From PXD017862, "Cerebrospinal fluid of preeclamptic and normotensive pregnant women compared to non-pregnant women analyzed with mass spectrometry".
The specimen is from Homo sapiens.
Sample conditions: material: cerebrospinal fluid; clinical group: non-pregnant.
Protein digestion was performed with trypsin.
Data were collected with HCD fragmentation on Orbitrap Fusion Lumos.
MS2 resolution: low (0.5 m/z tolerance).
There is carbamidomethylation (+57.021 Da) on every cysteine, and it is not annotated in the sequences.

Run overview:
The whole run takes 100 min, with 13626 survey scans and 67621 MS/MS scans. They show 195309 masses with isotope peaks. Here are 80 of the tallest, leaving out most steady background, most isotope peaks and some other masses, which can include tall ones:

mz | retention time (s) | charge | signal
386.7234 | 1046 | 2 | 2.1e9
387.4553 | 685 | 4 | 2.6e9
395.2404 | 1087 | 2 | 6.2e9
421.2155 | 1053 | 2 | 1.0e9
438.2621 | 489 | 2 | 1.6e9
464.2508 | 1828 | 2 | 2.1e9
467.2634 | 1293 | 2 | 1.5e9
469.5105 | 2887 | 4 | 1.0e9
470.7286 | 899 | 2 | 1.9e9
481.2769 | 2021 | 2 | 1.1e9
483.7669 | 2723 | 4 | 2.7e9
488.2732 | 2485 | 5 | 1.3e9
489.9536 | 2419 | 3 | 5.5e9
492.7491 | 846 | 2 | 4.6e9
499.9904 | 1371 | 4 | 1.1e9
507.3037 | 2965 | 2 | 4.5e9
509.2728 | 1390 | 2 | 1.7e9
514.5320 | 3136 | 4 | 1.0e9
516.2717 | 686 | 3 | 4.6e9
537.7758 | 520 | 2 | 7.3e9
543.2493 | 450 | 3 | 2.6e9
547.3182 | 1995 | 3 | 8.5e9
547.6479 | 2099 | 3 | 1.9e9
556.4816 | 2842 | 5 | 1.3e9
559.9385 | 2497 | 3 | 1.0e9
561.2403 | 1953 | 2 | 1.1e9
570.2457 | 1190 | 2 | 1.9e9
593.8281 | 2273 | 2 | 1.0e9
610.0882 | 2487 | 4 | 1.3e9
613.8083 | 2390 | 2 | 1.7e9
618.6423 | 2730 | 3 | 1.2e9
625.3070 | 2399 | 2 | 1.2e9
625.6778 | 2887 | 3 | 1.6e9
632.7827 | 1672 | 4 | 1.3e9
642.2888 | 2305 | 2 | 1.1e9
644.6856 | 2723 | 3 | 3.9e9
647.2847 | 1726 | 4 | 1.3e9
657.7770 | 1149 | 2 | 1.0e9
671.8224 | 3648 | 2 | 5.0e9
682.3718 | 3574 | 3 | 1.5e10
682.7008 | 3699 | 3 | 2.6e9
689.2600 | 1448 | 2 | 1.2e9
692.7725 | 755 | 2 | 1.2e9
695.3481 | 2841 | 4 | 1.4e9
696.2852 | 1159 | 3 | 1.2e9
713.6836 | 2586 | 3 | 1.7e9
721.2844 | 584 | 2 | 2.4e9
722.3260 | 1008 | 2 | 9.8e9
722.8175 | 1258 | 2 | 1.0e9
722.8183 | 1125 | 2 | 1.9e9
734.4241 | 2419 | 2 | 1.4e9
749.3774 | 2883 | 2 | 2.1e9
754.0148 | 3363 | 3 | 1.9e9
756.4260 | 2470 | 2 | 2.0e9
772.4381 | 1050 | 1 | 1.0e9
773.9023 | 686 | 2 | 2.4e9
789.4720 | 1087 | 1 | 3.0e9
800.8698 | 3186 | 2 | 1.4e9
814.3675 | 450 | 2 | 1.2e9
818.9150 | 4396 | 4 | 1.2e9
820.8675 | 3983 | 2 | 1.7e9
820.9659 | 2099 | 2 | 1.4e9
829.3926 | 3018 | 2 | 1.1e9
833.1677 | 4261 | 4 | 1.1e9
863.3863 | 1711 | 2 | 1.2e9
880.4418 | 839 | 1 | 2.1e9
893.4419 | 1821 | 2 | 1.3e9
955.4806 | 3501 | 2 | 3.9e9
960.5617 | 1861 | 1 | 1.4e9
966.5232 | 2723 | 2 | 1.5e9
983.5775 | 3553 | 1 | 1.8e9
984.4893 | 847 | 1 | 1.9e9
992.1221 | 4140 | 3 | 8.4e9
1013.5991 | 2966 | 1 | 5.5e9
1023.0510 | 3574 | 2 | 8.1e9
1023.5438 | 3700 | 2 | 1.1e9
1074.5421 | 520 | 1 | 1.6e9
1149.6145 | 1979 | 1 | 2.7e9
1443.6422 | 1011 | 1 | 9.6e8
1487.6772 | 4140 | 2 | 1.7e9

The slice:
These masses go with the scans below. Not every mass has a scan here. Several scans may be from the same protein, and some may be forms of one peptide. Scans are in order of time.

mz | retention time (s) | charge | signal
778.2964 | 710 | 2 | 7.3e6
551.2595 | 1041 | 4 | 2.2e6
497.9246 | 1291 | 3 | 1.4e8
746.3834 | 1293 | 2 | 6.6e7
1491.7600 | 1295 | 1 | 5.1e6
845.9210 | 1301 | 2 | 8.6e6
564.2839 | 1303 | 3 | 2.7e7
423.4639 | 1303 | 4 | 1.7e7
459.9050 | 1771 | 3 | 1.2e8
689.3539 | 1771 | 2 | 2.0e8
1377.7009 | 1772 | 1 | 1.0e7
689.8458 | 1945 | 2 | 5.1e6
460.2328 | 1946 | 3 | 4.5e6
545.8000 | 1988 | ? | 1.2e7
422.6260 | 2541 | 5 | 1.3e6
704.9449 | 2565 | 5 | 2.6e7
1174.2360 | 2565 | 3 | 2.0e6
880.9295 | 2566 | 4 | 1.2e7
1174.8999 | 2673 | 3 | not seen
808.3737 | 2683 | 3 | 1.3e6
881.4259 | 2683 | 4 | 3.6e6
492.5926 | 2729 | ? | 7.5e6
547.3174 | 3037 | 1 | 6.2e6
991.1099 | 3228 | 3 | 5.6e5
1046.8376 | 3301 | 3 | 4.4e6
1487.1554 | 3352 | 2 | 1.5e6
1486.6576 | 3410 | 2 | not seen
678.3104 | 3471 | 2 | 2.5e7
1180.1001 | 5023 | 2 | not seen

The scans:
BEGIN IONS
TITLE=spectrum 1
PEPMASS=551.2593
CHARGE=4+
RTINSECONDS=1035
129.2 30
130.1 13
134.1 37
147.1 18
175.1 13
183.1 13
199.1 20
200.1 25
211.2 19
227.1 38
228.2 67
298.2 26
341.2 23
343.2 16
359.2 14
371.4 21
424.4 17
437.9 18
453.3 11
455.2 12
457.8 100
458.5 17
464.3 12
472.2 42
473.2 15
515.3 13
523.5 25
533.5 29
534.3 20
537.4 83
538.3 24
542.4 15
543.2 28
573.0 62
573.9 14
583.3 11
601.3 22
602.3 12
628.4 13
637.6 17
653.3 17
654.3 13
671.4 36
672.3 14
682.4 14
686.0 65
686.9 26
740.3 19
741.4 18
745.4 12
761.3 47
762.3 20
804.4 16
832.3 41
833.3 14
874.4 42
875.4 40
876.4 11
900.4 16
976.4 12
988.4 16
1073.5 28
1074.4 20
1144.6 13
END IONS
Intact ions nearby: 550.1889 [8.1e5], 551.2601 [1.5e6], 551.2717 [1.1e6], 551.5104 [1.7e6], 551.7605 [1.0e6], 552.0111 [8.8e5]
Peptide call: NLR(cit)EGTCPEAPTDECKPVK
ID confidence: very low, 35%
Other possibilities: N(deam)LREGTCPEAPTDECKPVK - very low, 35%; NLREGTCPEAPTDECKPVK isolated at M+1 - very low, 5%; none of these - very low, 25%
Matched peaks (first sequence): 129.2 y1-H2O | 147.1 y1 | 200.1 a2 | 211.2 b2-NH3 | 228.2 b2 | 343.2 y3 | 453.3 y4-H2O | 457.8 y12(3+) | 537.4 y9(2+) | 543.2 a5 | 573.0 y10(2+) | 637.6 y11(2+) | 686.0 y12(2+) | 804.4 a7 | 832.3 b7 | 833.3 b7 iso1 | 976.4 y8 | 988.4 y17(2+) | 1073.5 y9 | 1074.4 y9 iso1 | 1144.6 y10

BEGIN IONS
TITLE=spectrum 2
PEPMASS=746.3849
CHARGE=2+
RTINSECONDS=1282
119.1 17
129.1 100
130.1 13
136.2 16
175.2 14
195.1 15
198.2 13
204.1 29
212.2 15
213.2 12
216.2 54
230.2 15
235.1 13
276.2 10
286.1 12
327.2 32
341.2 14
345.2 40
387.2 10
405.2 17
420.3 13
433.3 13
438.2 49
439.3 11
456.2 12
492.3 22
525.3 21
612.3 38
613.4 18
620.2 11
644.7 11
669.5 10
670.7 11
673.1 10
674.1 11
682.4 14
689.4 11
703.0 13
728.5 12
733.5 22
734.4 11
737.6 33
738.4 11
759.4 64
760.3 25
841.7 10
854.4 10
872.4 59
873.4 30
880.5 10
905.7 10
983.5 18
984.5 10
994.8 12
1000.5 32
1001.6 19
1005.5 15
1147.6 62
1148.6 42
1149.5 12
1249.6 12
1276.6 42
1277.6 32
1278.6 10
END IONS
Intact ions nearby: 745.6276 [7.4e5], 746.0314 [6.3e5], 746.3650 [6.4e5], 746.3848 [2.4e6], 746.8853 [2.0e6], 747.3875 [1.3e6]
Peptide call: SKEFQLFSSPHGK
ID confidence: high, 99%
Matched peaks: 129.1 y1-H2O | 204.1 y2 | 216.2 b2 | 327.2 b3-H2O | 341.2 y3 | 345.2 b3 | 420.3 y4-H2O | 438.2 y4 | 439.3 y4 iso1 | 492.3 b4 | 525.3 y5 | 612.3 y6 | 613.4 y6 iso1 | 620.2 b5 | 703.0 y12(2+) | 733.5 b6 | 734.4 b6 iso1 | 737.6 p-H2O(2+) | 759.4 y7 | 760.3 y7 iso1 | 854.4 y8-H2O | 872.4 y8 | 873.4 y8 iso1 | 880.5 b7 | 983.5 y9-NH3 | 984.5 y9-NH3 iso1 | 1000.5 y9 | 1001.6 y9 iso1 | 1147.6 y10 | 1148.6 y10 iso1 | 1276.6 y11 | 1277.6 y11 iso1

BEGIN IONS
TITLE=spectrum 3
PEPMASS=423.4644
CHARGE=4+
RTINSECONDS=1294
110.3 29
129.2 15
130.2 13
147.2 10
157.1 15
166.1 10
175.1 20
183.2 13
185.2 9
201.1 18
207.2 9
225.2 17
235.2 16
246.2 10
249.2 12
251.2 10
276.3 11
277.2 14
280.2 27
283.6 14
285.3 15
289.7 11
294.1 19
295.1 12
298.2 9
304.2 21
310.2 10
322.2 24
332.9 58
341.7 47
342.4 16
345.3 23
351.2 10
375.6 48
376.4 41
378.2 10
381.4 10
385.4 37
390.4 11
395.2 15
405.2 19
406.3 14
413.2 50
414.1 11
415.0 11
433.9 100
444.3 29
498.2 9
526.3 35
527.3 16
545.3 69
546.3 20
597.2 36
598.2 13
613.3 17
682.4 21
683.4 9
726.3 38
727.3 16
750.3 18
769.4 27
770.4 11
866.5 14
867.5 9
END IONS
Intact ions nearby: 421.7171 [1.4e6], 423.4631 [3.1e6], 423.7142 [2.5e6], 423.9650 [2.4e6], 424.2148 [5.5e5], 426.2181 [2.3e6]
Peptide call: DCHLAQ(deam)VPSHTVVAR
ID confidence: fairly high, 90%
Matched peaks: 157.1 y1-H2O | 175.1 y1 | 207.2 b3(2+) | 246.2 y2 | 341.7 y6(2+) | 345.3 y3 | 385.4 y7(2+) | 413.2 b3 or b7(2+) | 433.9 y8(2+) | 444.3 y4 | 498.2 a4 | 526.3 b4 | 527.3 b4 iso1 | 545.3 y5 | 546.3 y5 iso1 | 597.2 b5 | 598.2 b5 iso1 | 682.4 y6 | 683.4 y6 iso1 | 726.3 b6 | 727.3 b6 iso1 | 769.4 y7 | 770.4 y7 iso1 | 866.5 y8 | 867.5 y8 iso1

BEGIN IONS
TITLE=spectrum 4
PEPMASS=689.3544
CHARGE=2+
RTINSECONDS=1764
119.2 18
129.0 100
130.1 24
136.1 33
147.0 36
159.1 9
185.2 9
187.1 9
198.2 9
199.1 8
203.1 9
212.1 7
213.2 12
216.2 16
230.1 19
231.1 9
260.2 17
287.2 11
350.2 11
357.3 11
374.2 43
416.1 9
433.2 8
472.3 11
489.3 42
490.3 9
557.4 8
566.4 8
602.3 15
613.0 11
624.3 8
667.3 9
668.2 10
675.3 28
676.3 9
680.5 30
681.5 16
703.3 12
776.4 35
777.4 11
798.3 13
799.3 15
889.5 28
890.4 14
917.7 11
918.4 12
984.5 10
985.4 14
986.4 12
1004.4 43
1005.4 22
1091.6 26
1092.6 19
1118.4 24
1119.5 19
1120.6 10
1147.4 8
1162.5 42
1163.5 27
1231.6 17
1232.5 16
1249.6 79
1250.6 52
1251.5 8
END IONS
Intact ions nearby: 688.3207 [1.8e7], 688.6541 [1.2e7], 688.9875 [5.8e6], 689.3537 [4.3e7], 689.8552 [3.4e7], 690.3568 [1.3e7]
Peptide call: KSASDLTWDNLK
ID confidence: high, 99%
Matched peaks: 129.0 y1-H2O | 147.0 y1 | 159.1 immonium W | 198.2 b2-H2O | 216.2 b2 | 260.2 y2 | 287.2 b3 | 357.3 y3-NH3 or b4-NH3 | 374.2 y3 or b4 | 472.3 y4-NH3 or b5-NH3 | 489.3 y4 or b5 | 602.3 b6 | 675.3 y5 | 676.3 y5 iso1 | 680.5 p-H2O(2+) | 703.3 b7 | 776.4 y6 | 777.4 y6 iso1 | 889.5 y7 | 890.4 y7 iso1 | 1004.4 y8 | 1005.4 y8 iso1 | 1091.6 y9 | 1092.6 y9 iso1 | 1118.4 b10 | 1119.5 b10 iso1 | 1162.5 y10 | 1163.5 y10 iso1 | 1231.6 b11 | 1249.6 y11 | 1250.6 y11 iso1

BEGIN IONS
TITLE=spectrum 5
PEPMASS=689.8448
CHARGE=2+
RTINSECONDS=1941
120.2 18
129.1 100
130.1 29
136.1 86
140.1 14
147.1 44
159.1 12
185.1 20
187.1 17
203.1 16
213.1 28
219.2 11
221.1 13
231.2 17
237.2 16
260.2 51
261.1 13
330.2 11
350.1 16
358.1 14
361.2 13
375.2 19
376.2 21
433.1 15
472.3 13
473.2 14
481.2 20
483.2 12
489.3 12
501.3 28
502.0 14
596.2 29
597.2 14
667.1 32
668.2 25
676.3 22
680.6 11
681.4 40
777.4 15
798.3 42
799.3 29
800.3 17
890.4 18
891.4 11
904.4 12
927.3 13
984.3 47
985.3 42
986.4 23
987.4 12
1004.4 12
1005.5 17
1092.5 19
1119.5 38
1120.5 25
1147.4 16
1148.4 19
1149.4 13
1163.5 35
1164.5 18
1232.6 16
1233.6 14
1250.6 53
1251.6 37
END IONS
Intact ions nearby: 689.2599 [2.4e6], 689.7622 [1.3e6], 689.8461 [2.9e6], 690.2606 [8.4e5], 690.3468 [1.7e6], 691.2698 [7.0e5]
Peptide call: KSASDLTWDN(deam)LK
ID confidence: high, 99%
Matched peaks: 129.1 y1-H2O | 147.1 y1 | 159.1 immonium W | 260.2 y2 | 375.2 y3 | 472.3 b5-NH3 or y4-H2O | 473.2 y4-NH3 | 489.3 b5 | 676.3 y5 | 777.4 y6 | 890.4 y7 | 891.4 y7 iso1 | 1004.4 b9 | 1005.5 y8 | 1092.5 y9 | 1119.5 b10 | 1120.5 b10 iso1 | 1163.5 y10 | 1164.5 y10 iso1 | 1232.6 b11 | 1233.6 b11 iso1 | 1250.6 y11 | 1251.6 y11 iso1

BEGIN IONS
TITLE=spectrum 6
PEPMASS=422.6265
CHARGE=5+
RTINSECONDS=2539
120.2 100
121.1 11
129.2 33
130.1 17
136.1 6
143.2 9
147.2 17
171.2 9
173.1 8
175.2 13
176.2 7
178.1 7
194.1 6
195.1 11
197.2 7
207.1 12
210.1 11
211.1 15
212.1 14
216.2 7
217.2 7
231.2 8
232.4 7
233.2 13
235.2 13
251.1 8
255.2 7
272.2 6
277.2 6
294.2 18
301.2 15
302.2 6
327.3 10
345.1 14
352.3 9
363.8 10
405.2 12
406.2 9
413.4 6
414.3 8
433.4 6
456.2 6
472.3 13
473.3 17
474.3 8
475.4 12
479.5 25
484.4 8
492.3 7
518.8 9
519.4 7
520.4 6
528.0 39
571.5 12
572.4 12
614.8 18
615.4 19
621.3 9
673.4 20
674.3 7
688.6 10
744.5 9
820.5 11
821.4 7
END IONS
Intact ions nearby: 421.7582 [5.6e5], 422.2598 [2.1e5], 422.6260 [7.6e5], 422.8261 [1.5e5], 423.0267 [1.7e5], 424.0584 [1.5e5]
Relative to scan 2, the neutral mass is about 617.34 Da heavier. Shared peaks include scan 2's b2, b3 and b4.
Peptide call: SKEFQ(deam)LFSSPHGKDLLFK
ID confidence: fairly high, 95%
Matched peaks: 120.2 immonium F | 129.2 y1-H2O | 147.2 y1 | 173.1 b3(2+) | 216.2 b2 | 277.2 y2-NH3 | 294.2 y2 | 345.1 b3 | 479.5 y8(2+) | 492.3 b4 | 528.0 y9(2+) | 571.5 y10(2+) | 614.8 y11(2+) | 621.3 b5 | 688.6 y12(2+) | 820.5 y7 | 821.4 y7 iso1

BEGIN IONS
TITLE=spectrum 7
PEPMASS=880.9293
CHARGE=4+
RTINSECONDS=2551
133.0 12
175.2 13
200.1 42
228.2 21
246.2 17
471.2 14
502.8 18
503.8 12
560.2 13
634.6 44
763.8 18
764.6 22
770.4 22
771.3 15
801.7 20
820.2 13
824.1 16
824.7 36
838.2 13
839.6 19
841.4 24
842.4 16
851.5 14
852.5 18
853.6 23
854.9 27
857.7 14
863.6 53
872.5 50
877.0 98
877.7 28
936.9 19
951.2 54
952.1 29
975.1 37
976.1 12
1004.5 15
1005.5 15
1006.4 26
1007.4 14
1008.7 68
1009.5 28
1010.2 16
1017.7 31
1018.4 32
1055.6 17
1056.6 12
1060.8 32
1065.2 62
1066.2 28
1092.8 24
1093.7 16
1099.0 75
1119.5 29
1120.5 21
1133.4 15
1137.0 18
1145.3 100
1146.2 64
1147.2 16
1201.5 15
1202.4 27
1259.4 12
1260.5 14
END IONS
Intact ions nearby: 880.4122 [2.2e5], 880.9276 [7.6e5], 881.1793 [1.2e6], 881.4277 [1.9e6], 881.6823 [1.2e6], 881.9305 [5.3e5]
Peptide call: NLNEKDYELLCLDGTRKPVEEYANCHLAR
ID confidence: high, 99%
Matched peaks: 175.2 y1 | 200.1 a2 | 246.2 y2 | 471.2 b4 | 502.8 y8(2+) | 560.2 b9(2+) | 634.6 y16(3+) | 763.8 y19(3+) | 770.4 y6 | 839.6 b14(2+) | 841.4 y7 | 842.4 y7 iso1 | 951.2 y16(2+) | 975.1 y24(3+) | 1004.5 y8 | 1006.4 b8 | 1007.4 b8 iso1 | 1008.7 y17(2+) | 1017.7 y25(3+) | 1060.8 y26(3+) | 1065.2 y18(2+) | 1119.5 b9 | 1120.5 b9 iso1 | 1133.4 y9 | 1145.3 y19(2+) | 1201.5 y20(2+) | 1259.4 b21(2+)

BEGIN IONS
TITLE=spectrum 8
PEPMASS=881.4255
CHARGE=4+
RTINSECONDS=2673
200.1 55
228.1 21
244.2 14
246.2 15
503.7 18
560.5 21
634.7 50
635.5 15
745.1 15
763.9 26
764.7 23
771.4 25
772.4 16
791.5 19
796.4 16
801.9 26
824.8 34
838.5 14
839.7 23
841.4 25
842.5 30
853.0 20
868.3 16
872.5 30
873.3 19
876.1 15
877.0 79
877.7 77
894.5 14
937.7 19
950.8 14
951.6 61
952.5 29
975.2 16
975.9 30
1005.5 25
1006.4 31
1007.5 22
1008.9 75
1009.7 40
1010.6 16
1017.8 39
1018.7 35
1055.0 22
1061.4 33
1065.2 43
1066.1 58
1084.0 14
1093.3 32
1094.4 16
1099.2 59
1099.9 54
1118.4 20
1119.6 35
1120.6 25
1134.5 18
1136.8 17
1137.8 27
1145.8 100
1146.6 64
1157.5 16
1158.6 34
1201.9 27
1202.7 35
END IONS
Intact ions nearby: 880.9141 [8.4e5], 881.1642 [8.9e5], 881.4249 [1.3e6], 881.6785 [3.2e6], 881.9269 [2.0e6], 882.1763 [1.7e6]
Peptide call: NLNEKDYELLCLDGTRKPVEEYAN(deam)CHLAR isolated at M+1
ID confidence: fairly high, 85%
Other possibilities: none of these - very low, 15%
Matched peaks: 200.1 a2 | 228.1 b2 | 246.2 y2 | 503.7 b8(2+) or y8(2+) | 560.5 b9(2+) | 634.7 y16(3+) | 771.4 y6 | 772.4 y6 iso1 | 801.9 y20(3+) or b13-H2O(2+) | 839.7 b14(2+) or y21(3+) | 842.5 y7 | 872.5 y14(2+) | 877.0 p-H2O(4+) | 951.6 y16(2+) | 1005.5 y8 | 1006.4 b8 | 1007.5 b8 iso1 | 1008.9 y17(2+) | 1099.2 y27(3+) | 1119.6 b9 | 1120.6 b9 iso1 | 1134.5 y9 | 1136.8 y28(3+) or y19-H2O(2+) | 1145.8 y19(2+)

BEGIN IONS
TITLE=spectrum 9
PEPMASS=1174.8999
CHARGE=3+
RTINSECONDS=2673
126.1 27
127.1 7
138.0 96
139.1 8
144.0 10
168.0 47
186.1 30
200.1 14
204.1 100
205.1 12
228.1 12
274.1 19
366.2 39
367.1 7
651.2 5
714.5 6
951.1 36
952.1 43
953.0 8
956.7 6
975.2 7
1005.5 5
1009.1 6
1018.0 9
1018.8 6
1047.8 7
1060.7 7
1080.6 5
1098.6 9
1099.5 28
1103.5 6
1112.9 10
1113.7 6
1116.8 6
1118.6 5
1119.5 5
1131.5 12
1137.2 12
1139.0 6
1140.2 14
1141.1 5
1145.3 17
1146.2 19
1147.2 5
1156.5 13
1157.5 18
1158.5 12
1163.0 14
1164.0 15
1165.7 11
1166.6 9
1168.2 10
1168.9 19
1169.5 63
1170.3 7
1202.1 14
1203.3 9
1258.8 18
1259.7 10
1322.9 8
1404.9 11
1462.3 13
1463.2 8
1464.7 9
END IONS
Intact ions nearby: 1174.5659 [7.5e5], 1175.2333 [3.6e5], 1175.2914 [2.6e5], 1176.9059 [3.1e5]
Peptide call: NLNEKDYELLCLDGTRKPVEEYAN(deam)CHLAR isolated at M+1
ID confidence: fairly high, 90%
Matched peaks: 200.1 a2 | 228.1 b2 | 714.5 b6 | 951.1 y16(2+) | 975.2 y24(3+) | 1005.5 y8 | 1009.1 y17(2+) | 1018.0 y25(3+) | 1080.6 b18(2+) | 1119.5 b9 | 1145.3 y19(2+) | 1168.9 p-H2O(3+) | 1202.1 y20(2+) | 1258.8 y21(2+) | 1322.9 y22(2+) | 1404.9 y23(2+) | 1462.3 y24(2+)

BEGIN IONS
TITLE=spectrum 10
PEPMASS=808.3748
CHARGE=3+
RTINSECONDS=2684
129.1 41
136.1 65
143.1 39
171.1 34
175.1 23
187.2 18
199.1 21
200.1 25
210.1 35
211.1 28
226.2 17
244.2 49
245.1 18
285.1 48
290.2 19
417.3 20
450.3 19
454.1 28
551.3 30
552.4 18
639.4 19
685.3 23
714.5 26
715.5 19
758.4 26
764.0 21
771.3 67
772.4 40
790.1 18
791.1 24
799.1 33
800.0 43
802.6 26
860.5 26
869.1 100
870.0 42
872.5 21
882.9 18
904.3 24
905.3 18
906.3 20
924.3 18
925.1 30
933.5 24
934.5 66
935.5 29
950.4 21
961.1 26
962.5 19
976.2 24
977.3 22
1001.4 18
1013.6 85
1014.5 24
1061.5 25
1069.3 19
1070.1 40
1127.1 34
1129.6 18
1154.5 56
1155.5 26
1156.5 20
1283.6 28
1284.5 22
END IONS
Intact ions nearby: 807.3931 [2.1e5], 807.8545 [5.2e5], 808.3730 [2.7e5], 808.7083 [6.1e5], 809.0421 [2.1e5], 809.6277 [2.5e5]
Peptide call: GLNLCEPNNKEGYYGYTGAFR
ID confidence: high, 99%
Matched peaks: 136.1 immonium Y | 143.1 a2 | 171.1 b2 | 175.1 y1 | 285.1 b3 | 450.3 y4 | 551.3 y5 | 714.5 y6 | 771.3 y7 | 772.4 y7 iso1 | 802.6 p-H2O(3+) | 869.1 y15(2+) | 933.5 y16(2+) | 934.5 y8 | 935.5 y8 iso1 | 1013.6 y17(2+) | 1070.1 y18(2+) | 1127.1 y19(2+) | 1154.5 y10 | 1155.5 y10 iso1 | 1283.6 y11 | 1284.5 y11 iso1

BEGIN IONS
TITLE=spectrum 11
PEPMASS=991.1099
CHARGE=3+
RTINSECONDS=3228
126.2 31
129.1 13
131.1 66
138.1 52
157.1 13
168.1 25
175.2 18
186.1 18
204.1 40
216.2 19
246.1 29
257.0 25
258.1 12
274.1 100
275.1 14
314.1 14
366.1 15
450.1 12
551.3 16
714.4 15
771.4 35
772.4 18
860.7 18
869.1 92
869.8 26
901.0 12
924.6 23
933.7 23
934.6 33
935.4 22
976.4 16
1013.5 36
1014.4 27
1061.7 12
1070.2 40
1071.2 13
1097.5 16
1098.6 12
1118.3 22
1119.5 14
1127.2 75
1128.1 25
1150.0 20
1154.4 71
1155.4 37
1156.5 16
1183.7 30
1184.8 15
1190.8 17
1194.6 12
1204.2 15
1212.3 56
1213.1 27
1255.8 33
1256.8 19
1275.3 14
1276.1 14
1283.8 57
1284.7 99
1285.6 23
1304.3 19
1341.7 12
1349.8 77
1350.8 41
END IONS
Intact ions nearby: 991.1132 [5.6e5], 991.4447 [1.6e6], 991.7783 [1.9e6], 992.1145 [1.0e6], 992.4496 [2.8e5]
Against scan 10, this peptide measures about 548.21 Da heavier. Recurring here: that scan's y7, y8, y10, y15(2+), y16(2+), y17(2+), y18(2+) and y19(2+).
Peptide call: LCMGSGLNLCEPNNKEGYYGYTGAFR
ID confidence: high, 99%
Matched peaks: 157.1 y1-H2O | 175.2 y1 | 246.1 a2 | 274.1 b2 | 450.1 y4 | 551.3 y5 | 714.4 y6 | 771.4 y7 | 772.4 y7 iso1 | 869.1 y15(2+) | 924.6 y16-H2O(2+) | 933.7 y16(2+) | 934.6 y8 | 935.4 y8 iso1 | 1013.5 y17(2+) | 1070.2 y18(2+) | 1097.5 y9 | 1098.6 y9 iso1 | 1127.2 y19(2+) | 1154.4 y10 | 1155.4 y10 iso1 | 1183.7 y20(2+) | 1212.3 y21(2+) | 1255.8 y22(2+) | 1275.3 y23-H2O(2+) | 1283.8 y11 or y23(2+) | 1349.8 y24(2+)

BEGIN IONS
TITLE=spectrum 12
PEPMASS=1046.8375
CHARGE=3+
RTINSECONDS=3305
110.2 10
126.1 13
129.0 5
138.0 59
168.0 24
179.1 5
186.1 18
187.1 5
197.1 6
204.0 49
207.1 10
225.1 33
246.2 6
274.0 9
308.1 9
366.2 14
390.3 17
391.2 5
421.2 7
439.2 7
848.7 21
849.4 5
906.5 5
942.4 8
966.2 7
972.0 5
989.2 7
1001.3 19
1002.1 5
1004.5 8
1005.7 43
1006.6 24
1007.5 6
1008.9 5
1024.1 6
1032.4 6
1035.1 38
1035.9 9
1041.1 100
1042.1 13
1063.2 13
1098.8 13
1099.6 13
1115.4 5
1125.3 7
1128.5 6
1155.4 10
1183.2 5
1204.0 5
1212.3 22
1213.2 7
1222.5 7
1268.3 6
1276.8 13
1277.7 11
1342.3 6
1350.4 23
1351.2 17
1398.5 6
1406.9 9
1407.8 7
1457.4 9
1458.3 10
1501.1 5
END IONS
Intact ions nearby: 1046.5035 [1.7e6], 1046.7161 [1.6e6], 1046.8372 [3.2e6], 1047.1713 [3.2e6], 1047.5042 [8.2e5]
Peptide call: HSTIFENLAN(deam)KADRDQ(deam)YELLCLDNTR
ID confidence: medium, 70%
Other possibilities: HSTIFENLANKADRDQYELLCLDN(deam)TR isolated at M+1 - very low, 10%; HSTIFEN(deam)LANKADRDQ(deam)YELLCLDNTR - very low, 5%
Matched peaks (first sequence): 110.2 immonium H | 197.1 a2 | 207.1 b2-H2O | 225.1 b2 | 308.1 b3-H2O | 390.3 y3 | 391.2 y3 iso1 | 421.2 b4-H2O | 439.2 b4 | 848.7 b15-H2O(2+) or y13(2+) | 906.5 y14(2+) | 942.4 b8 | 1001.3 y25(3+) | 1004.5 y8 | 1005.7 y16(2+) | 1041.1 p-H2O(3+) | 1128.5 b10 | 1155.4 y19(2+) | 1212.3 y20(2+) | 1268.3 y21-H2O(2+) | 1350.4 y22(2+) | 1406.9 y23(2+) | 1501.1 y25(2+)

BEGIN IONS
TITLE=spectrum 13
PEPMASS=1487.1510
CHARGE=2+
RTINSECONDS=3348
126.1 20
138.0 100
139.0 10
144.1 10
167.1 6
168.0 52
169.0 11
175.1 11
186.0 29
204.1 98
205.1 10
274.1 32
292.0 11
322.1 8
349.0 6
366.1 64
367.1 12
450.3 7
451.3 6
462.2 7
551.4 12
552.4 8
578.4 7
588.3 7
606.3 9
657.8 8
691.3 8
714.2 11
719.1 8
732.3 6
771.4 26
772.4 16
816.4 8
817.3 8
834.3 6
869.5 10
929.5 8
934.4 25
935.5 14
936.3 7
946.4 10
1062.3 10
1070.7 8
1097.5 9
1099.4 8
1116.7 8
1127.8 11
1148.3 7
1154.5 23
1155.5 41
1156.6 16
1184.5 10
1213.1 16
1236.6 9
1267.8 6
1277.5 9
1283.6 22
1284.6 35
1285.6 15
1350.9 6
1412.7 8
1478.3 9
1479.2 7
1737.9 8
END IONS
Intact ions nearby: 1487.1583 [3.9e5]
Relative to scan 11, this peptide measures about 1.98 Da heavier. Recurring here: that scan's y4, y5, y6, y7, y8, y9, y10 and y15(2+).
Peptide call: LCMGSGLN(deam)LCEPN(deam)NKEGYYGYTGAFR
ID confidence: low, 55%
Other possibilities: LCMGSGLN(deam)LCEPNN(deam)KEGYYGYTGAFR - low, 40%
Matched peaks (first sequence): 175.1 y1 | 274.1 b2 | 322.1 y2 | 450.3 y4 | 462.2 b4 | 551.4 y5 | 578.4 a6 | 588.3 b6-H2O | 606.3 b6 | 691.3 a7 | 714.2 y6 | 719.1 b7 | 771.4 y7 | 772.4 y7 iso1 | 816.4 b8-H2O | 834.3 b8 | 869.5 y15(2+) | 929.5 b9-H2O | 934.4 y8 | 935.5 y8 iso1 | 1070.7 y18(2+) | 1097.5 y9 | 1154.5 y10 | 1184.5 y20(2+) | 1213.1 y21(2+) | 1236.6 b11 | 1283.6 y11 | 1478.3 p-H2O(2+) | 1737.9 y15

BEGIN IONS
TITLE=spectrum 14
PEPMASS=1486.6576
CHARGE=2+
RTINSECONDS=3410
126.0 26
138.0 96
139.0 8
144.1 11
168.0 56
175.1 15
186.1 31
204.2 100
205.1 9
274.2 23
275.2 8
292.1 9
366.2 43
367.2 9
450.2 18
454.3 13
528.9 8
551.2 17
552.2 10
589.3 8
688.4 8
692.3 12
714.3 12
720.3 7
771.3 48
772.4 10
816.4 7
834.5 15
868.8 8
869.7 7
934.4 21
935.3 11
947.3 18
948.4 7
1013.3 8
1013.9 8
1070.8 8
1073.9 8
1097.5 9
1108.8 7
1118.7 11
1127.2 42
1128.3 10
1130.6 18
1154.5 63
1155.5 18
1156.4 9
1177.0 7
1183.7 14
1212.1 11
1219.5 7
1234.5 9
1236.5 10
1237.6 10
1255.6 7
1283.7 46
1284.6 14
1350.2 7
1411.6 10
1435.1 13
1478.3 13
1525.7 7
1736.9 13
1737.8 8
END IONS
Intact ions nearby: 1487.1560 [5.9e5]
Peptide call: LCMGSGLN(deam)LCEPNNKEGYYGYTGAFR
ID confidence: very low, 30%
Other possibilities: none of these - medium, 70%
Matched peaks: 175.1 y1 | 274.2 b2 | 450.2 y4 | 551.2 y5 | 714.3 y6 | 771.3 y7 | 772.4 y7 iso1 | 816.4 b8-H2O | 834.5 b8 | 868.8 y15(2+) | 934.4 y8 | 935.3 y8 iso1 | 947.3 b9 | 948.4 b9 iso1 | 1013.3 y17(2+) | 1097.5 y9 | 1127.2 y19(2+) | 1154.5 y10 | 1155.5 y10 iso1 | 1219.5 b11-NH3 | 1236.5 b11 | 1283.7 y11 | 1284.6 y11 iso1 | 1350.2 y24(2+) | 1411.6 y12 | 1525.7 y13 | 1736.9 y15 | 1737.8 y15 iso1

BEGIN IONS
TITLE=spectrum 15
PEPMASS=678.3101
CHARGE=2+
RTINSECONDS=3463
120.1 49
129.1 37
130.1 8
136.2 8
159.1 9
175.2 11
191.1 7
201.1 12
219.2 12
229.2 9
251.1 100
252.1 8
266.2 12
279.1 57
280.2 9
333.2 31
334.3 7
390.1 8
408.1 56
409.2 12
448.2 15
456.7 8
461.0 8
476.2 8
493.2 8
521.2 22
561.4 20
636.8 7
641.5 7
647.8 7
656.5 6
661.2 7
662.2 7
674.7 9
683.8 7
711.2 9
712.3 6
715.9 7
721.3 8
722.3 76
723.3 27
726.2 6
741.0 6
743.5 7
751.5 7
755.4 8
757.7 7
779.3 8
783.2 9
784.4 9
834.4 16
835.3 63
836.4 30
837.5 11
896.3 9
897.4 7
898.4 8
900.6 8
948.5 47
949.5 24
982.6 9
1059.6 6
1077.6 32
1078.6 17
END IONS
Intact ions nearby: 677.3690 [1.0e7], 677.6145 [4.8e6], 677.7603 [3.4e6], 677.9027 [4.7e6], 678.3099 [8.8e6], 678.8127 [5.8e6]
Peptide call: no peptide assigned

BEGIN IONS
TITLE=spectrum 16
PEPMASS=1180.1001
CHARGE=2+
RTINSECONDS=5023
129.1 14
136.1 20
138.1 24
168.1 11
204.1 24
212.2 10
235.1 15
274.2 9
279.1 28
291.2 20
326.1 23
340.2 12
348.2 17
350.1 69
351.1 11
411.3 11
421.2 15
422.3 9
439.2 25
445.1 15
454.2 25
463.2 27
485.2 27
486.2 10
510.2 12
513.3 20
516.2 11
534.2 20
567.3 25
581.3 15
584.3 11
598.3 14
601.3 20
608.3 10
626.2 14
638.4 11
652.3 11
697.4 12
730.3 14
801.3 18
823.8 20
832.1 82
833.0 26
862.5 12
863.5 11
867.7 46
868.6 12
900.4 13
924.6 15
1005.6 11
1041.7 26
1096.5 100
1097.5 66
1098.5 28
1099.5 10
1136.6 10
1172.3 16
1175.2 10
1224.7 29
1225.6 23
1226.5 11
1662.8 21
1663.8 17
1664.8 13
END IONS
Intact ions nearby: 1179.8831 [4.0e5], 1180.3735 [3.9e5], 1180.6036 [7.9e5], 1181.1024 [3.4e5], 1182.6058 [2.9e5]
Peptide call: YDAYLAPNNLKPVVAEFYGSK
ID confidence: high, 99%
Matched peaks: 129.1 y1-H2O | 274.2 y3-NH3 | 279.1 b2 | 291.2 y3 | 350.1 b3 | 351.1 b3 iso1 | 454.2 y4 | 485.2 a4 | 513.3 b4 | 584.3 y5-NH3 | 598.3 a5 | 601.3 y5 | 608.3 b5-H2O | 626.2 b5 | 697.4 b6 | 730.3 y6 | 801.3 y7 | 832.1 y15(2+) | 867.7 y16(2+) | 900.4 y8 | 1005.6 y18(2+) | 1096.5 y10 | 1097.5 y10 iso1 | 1224.7 y11 | 1225.6 y11 iso1 | 1662.8 y15 | 1663.8 y15 iso1

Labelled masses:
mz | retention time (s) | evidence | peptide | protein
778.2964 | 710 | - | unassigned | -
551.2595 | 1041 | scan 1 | NLR(cit)EGTCPEAPTDECKPVK (only a guess) | TF, if the peptide is right
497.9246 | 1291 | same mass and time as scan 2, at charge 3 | SKEFQLFSSPHGK | TF
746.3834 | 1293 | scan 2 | SKEFQLFSSPHGK | TF
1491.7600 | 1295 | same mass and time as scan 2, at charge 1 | SKEFQLFSSPHGK | TF
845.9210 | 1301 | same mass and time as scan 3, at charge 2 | DCHLAQ(deam)VPSHTVVAR | TF
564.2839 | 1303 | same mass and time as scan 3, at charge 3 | DCHLAQ(deam)VPSHTVVAR | TF
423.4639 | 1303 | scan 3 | DCHLAQ(deam)VPSHTVVAR | TF
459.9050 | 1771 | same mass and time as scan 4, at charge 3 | KSASDLTWDNLK | TF
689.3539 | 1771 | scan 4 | KSASDLTWDNLK | TF
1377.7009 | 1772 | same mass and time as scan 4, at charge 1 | KSASDLTWDNLK | TF
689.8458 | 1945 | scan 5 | KSASDLTWDN(deam)LK | TF
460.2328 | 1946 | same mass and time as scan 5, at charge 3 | KSASDLTWDN(deam)LK | TF
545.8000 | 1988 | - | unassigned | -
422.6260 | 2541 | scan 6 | SKEFQ(deam)LFSSPHGKDLLFK | TF
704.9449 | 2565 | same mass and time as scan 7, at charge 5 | NLNEKDYELLCLDGTRKPVEEYANCHLAR | TF
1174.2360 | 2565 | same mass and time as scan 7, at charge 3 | NLNEKDYELLCLDGTRKPVEEYANCHLAR | TF
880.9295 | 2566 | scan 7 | NLNEKDYELLCLDGTRKPVEEYANCHLAR | TF
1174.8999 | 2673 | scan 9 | NLNEKDYELLCLDGTRKPVEEYAN(deam)CHLAR isolated at M+1 | TF
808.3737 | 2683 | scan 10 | GLNLCEPNNKEGYYGYTGAFR | TF
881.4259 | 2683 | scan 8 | NLNEKDYELLCLDGTRKPVEEYAN(deam)CHLAR isolated at M+1 | TF
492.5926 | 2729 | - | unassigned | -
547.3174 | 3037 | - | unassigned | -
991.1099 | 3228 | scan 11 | LCMGSGLNLCEPNNKEGYYGYTGAFR | TF
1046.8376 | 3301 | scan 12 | HSTIFENLAN(deam)KADRDQ(deam)YELLCLDNTR (modification uncertain) | TF
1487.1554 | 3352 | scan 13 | LCMGSGLN(deam)LCEPN(deam)NKEGYYGYTGAFR (site uncertain) | TF
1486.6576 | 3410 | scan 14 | LCMGSGLN(deam)LCEPNNKEGYYGYTGAFR (only a guess) | TF, if the peptide is right
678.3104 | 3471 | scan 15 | unassigned | -
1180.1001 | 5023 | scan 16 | YDAYLAPNNLKPVVAEFYGSK | TF

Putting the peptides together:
- Scans 2, 3, 4, 5, 6, 7, 8, 9, 10, 11, 12, 13 and 16: 9 peptides of Serotransferrin (TF, P02787). These scans cover residues 87-107, 226-251, 259-273, 298-315, 453-464, 516-541 and 572-600 of its 698 residues. Scans 1 and 14 may belong here too.